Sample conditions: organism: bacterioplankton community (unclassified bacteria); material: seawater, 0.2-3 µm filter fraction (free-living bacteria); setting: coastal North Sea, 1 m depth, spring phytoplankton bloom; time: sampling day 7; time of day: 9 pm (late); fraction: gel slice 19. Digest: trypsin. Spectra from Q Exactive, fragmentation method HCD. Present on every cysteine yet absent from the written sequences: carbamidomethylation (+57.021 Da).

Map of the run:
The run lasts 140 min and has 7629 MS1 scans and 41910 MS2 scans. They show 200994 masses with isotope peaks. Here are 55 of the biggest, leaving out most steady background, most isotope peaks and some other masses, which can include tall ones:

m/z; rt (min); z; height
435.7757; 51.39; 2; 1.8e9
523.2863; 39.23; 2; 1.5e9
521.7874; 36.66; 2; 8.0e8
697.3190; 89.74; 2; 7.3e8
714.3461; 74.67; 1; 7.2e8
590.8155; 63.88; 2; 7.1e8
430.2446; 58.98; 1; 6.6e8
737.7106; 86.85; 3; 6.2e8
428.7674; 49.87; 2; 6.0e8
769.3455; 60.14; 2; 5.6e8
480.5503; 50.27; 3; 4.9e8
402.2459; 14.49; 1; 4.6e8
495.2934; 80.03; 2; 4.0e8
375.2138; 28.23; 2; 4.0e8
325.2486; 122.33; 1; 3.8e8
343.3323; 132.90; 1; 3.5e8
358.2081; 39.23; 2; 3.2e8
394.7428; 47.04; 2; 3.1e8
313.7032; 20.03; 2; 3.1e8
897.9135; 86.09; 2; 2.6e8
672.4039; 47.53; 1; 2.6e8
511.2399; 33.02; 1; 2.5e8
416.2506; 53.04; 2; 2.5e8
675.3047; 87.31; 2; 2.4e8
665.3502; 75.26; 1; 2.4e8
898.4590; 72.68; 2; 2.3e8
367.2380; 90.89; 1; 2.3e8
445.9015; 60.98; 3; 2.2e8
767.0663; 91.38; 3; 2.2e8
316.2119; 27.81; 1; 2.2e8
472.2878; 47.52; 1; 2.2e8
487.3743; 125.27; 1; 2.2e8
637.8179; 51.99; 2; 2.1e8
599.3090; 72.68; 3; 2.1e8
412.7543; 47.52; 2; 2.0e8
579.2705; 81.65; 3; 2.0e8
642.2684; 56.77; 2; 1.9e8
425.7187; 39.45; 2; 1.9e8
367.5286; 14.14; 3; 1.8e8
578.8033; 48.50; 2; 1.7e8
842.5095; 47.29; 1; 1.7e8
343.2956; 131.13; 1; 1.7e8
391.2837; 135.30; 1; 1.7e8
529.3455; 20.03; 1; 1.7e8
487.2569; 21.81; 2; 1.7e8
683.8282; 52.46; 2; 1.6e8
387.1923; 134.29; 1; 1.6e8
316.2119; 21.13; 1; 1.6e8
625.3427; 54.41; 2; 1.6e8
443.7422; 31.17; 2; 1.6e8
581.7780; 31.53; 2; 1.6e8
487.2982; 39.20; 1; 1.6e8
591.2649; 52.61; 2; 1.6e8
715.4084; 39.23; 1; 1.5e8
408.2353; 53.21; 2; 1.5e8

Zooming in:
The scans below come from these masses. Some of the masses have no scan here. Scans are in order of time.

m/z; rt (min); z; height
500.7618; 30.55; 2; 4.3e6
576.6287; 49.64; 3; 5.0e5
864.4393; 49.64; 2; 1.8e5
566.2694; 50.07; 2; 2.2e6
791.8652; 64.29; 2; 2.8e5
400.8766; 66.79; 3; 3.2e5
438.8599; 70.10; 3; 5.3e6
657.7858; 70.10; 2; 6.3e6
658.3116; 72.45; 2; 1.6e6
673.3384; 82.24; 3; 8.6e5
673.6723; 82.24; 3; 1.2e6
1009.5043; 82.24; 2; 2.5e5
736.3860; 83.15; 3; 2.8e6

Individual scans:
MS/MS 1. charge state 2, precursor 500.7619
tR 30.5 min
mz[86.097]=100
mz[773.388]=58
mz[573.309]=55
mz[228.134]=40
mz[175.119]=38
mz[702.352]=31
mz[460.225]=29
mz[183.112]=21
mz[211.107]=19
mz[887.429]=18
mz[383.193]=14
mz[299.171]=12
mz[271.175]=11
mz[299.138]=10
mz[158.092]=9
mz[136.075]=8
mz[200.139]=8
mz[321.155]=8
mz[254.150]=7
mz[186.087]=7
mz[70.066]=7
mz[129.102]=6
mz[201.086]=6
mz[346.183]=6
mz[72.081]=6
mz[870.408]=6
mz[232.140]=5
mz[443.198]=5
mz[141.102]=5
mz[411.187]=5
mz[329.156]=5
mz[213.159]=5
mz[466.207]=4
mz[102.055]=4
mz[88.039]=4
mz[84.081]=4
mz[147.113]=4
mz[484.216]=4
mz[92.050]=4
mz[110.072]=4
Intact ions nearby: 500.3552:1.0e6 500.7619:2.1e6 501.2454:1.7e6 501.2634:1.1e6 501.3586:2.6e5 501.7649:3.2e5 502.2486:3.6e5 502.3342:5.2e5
Assignments: y1 +R at 175.119; y2 +G at 232.140; y3 +N at 346.183; y4 +N at 460.225; y5 +I at 573.309; y6 +E at 702.352; y7 +A at 773.388; y8 +N at 887.429; b2 +LN at 228.134; b3 +A at 299.171; y1-NH3 at 158.092; y3-NH3 at 329.156; y4-NH3 at 443.198; y8-NH3 at 870.408; b2-NH3 at 211.107; b4-NH3 at 411.187; a2 at 200.139; a3 at 271.175; internal NA at 186.087; internal AE at 201.086; imm. L/I at 86.097; imm. E at 102.055
Possible identities:
1) LNAEINNGR - 0.99

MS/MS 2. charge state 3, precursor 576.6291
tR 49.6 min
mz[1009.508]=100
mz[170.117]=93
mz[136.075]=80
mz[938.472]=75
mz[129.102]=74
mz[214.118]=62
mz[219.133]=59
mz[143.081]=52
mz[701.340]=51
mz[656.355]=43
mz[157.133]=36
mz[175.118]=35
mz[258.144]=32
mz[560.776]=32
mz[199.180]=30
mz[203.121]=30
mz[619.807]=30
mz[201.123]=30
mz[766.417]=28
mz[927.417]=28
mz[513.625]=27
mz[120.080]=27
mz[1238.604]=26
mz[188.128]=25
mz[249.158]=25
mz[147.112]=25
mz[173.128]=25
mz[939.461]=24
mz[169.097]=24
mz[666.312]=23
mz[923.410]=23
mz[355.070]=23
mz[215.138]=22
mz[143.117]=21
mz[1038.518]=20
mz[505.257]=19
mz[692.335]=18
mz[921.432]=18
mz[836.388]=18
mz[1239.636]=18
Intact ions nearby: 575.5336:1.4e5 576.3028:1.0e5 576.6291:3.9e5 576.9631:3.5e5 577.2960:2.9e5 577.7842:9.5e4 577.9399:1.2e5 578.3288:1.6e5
Assignments: y1 +R at 175.118; y6 at 766.417; y8 +GD at 938.472; y9 +A at 1009.508; y9²⁺ at 505.257; y11 +TQ at 1238.604; y11²⁺ at 619.807; y12²⁺ +Y at 701.340; b2 +AA at 143.081; b3 +A at 214.118; y8-NH3 at 921.432; y10-NH3²⁺ at 560.776; y12-H2O²⁺ at 692.335; imm. Y at 136.075
Possible identities:
1) AAALYTQAGDYQKTAR - 0.99

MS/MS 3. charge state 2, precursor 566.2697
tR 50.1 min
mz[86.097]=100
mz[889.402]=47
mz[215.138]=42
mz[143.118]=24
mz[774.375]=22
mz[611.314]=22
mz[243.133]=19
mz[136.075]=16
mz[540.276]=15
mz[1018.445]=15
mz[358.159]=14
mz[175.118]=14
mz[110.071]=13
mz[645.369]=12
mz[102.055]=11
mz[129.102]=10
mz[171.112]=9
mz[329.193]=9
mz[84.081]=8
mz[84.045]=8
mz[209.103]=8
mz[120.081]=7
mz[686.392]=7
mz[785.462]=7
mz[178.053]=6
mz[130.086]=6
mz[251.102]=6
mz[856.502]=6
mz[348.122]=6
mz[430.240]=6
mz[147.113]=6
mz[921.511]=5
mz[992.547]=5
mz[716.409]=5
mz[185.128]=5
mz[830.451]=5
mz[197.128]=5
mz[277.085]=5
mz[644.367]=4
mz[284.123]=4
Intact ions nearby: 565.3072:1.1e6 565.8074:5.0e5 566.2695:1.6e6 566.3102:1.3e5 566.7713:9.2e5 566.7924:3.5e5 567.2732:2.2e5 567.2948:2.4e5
Assignments: y1 +R at 175.118; y4 +TTY at 540.276; y5 +A at 611.314; y6 +Y at 774.375; y7 +D at 889.402; y8 +E at 1018.445; b2 +LE at 243.133; b3 +D at 358.159; a2 at 215.138; imm. E-H2O at 84.045; imm. L/I at 86.097; imm. E at 102.055; imm. Y at 136.075
Possible identities:
1) LEDYATTYR - 0.99

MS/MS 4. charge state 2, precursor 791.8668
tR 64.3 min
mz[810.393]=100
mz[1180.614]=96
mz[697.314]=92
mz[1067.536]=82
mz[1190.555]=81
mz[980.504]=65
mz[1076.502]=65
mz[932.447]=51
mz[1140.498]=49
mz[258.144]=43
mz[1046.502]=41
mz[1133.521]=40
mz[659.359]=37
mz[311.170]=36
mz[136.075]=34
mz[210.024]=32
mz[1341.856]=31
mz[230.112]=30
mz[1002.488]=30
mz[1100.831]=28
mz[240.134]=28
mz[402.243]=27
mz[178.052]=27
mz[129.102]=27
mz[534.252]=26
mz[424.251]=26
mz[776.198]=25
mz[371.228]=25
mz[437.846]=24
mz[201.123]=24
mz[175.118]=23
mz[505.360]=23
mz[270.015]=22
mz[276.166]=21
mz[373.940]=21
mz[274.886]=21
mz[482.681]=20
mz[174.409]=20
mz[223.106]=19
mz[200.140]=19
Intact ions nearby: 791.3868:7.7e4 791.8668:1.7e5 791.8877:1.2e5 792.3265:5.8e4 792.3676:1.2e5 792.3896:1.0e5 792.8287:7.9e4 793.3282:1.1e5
Assignments: nothing assigned
Possible identities: unknown

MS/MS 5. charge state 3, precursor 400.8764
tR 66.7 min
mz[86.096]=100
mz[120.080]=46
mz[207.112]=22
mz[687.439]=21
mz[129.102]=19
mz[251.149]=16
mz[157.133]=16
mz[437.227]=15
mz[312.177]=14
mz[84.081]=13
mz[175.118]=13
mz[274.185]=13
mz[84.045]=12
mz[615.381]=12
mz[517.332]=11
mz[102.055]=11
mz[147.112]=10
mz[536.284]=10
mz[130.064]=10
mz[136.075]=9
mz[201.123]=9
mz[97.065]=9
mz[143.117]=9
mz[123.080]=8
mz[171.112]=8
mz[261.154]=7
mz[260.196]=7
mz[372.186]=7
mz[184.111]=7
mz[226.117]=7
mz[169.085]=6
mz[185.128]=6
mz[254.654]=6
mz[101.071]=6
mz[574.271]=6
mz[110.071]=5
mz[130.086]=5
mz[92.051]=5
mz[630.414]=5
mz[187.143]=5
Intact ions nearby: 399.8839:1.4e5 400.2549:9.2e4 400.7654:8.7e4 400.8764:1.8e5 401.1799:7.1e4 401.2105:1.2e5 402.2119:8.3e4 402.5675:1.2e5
Assignments: y1 +K at 147.112; y2 +N at 261.154; y4 +FQ at 536.284; b2 +LH at 251.149; b3 +W at 437.227; y1-H2O at 129.102; y1-NH3 at 130.086; y3-NH3 at 372.186; imm. E-H2O at 84.045; imm. K-NH3 at 84.081; imm. L/I at 86.096; imm. Q at 101.071; imm. E at 102.055; imm. H at 110.071; imm. F at 120.080
Possible identities:
1) LHWVEFQNK - 0.85
2) anything else - 0.15

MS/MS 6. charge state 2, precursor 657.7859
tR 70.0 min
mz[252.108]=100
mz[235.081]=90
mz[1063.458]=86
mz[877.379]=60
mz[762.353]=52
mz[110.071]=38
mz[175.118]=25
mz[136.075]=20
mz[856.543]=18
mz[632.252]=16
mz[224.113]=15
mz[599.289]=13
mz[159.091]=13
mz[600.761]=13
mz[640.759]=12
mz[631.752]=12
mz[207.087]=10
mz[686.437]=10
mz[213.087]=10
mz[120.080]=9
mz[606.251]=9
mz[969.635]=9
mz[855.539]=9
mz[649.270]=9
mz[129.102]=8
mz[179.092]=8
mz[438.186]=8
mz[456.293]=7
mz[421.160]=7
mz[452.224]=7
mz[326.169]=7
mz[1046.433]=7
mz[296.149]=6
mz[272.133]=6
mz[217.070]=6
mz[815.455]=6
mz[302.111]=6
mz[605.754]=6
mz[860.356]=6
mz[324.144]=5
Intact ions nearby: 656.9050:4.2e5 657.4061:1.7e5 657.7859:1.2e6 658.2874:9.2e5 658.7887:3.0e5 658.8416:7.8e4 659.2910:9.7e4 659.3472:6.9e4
Assignments: y1 +R at 175.118; y3 +YN at 452.224; y4 +F at 599.289; y5 +Y at 762.353; y6 +D at 877.379; y7 +W at 1063.458; y8²⁺ +H at 600.761; b2 +NH at 252.108; b3 +W at 438.186; y2-NH3 at 272.133; y6-NH3 at 860.356; y7-NH3 at 1046.433; b2-NH3 at 235.081; b3-NH3 at 421.160; a2 at 224.113; precursor-NH3²⁺ at 649.270; internal HW-CO at 296.149; internal WD at 302.111; internal HW at 324.144; imm. H at 110.071; imm. F at 120.080; imm. Y at 136.075; imm. W at 159.091
Possible identities:
1) NHWDYFYNR - 0.99

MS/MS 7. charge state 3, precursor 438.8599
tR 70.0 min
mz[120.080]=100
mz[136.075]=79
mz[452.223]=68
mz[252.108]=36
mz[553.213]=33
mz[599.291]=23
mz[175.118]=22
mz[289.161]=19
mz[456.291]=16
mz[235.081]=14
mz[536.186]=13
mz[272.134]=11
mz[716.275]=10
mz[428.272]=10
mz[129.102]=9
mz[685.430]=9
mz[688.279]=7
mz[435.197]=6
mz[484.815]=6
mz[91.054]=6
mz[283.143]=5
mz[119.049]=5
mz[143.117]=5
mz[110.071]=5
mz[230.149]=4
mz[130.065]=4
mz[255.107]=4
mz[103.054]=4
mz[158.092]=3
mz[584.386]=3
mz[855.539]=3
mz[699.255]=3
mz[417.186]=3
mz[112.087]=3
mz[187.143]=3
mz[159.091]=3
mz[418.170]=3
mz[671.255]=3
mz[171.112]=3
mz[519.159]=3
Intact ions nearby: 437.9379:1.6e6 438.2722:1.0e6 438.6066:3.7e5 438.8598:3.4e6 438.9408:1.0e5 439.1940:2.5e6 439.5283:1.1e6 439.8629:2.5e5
The same neutral mass as scan 6, at another charge and at about the same time. The peaks in common include scan 6's b2, y1, y3 and y4.
Assignments: y1 +R at 175.118; y2 +N at 289.161; y3 +Y at 452.223; y4 +F at 599.291; b2 +NH at 252.108; b4 +WD at 553.213; b5 +Y at 716.275; y1-NH3 at 158.092; y2-NH3 at 272.134; y3-NH3 at 435.197; b2-NH3 at 235.081; b4-NH3 at 536.186; b5-NH3 at 699.255; a5 at 688.279; imm. H at 110.071; imm. R-NH3 at 112.087; imm. F at 120.080; imm. Y at 136.075; imm. W at 159.091
Possible identities:
1) NHWDYFYNR - 0.99

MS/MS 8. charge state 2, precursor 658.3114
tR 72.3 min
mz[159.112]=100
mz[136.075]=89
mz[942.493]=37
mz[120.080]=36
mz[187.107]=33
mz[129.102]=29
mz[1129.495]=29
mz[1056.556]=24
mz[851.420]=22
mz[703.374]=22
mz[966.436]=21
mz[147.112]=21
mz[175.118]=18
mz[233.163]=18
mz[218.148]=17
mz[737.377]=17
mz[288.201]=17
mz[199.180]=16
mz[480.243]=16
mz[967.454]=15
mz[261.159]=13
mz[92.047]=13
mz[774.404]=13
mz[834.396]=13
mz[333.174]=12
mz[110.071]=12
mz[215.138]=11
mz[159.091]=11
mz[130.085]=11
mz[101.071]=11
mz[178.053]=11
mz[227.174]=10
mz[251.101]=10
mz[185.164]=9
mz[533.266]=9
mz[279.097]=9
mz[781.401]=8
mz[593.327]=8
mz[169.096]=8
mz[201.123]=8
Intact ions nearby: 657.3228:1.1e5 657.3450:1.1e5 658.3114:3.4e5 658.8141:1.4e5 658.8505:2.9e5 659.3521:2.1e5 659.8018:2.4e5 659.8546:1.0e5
Assignments: y1 +K at 147.112; y2 +A at 218.148; y3 +D at 333.174; y4 +F at 480.243; y5 +L at 593.327; y7 +GS at 737.377; y8 +N at 851.420; y9 +D at 966.436; y10 +Y at 1129.495; b2 +SV at 187.107; y1-H2O at 129.102; y1-NH3 at 130.085; y2-NH3 at 201.123; y8-NH3 at 834.396; b2-H2O at 169.096; a2 at 159.112; internal LF-CO at 233.163; internal YD-CO at 251.101; internal LF at 261.159; internal YD at 279.097; imm. F at 120.080; imm. Y at 136.075
Possible identities:
1) SVYDNGSLFDAK - 0.99

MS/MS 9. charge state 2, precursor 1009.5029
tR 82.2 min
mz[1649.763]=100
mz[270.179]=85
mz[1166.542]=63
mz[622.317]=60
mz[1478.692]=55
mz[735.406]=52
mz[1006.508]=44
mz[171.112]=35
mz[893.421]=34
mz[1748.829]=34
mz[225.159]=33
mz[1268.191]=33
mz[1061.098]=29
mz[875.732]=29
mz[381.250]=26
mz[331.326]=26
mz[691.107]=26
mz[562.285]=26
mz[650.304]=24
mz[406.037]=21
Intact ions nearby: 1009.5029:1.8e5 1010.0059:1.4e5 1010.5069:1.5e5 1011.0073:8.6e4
Assignments: y5 at 622.317; y6 +I at 735.406; y9 +AAE at 1006.508; y10 +C at 1166.542; y14 at 1478.692; y17 +GGG at 1649.763; y18 +V at 1748.829; b2 +VA at 171.112; b3 +V at 270.179
Possible identities:
1) VAVVGGGPSGACAAEIFAQEK - 0.90

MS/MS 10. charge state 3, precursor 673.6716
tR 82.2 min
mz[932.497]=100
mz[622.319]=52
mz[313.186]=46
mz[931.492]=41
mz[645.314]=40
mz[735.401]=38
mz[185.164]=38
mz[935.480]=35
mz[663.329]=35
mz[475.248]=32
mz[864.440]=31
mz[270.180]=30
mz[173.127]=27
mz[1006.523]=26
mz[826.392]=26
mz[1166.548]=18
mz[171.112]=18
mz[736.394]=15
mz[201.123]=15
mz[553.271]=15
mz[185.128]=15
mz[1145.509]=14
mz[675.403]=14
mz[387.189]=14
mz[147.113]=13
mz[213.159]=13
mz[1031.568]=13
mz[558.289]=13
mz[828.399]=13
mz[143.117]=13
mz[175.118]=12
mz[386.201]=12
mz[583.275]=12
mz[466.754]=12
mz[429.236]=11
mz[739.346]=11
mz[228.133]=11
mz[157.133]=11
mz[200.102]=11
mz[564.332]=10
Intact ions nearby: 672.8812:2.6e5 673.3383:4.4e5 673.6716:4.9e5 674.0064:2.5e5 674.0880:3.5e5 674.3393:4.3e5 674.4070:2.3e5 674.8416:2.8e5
Assignments: y1 +K at 147.113; y4 +AQE at 475.248; y5 +F at 622.319; y6 +I at 735.401; y7 +E at 864.440; y8 +A at 935.480; y9 +A at 1006.523; y10 +C at 1166.548; b2 +VA at 171.112; b3 +V at 270.180; y3-H2O at 386.201; y3-NH3 at 387.189; a2 at 143.117; internal VVGG at 313.186
Possible identities:
1) VAVVGGGPSGACAAEIFAQEK as its M+1 isotope - 0.99

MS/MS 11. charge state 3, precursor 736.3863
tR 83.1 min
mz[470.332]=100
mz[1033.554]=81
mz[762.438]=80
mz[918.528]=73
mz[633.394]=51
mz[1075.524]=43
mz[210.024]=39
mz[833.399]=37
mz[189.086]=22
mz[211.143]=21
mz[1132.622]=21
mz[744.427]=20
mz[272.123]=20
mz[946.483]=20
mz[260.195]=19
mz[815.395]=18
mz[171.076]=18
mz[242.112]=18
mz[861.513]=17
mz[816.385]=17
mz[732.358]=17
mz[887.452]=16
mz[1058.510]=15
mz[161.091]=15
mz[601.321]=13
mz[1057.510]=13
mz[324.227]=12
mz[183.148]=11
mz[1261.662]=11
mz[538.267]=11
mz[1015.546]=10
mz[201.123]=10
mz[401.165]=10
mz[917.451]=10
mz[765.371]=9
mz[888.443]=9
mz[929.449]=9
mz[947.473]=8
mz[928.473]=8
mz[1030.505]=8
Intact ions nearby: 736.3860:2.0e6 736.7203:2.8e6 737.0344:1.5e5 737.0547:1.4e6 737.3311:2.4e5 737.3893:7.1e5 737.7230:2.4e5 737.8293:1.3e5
Assignments: nothing assigned
Possible identities: unassigned

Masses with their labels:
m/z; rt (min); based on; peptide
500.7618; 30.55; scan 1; LNAEINNGR
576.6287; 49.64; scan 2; AAALYTQAGDYQKTAR
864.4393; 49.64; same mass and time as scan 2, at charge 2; AAALYTQAGDYQKTAR
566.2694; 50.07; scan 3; LEDYATTYR
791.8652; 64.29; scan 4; unlabelled
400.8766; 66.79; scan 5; LHWVEFQNK
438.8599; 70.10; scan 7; NHWDYFYNR
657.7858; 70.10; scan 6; NHWDYFYNR
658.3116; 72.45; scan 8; SVYDNGSLFDAK
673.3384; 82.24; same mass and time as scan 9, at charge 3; VAVVGGGPSGACAAEIFAQEK
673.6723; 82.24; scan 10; VAVVGGGPSGACAAEIFAQEK as its M+1 isotope
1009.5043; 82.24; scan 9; VAVVGGGPSGACAAEIFAQEK
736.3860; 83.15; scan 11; unlabelled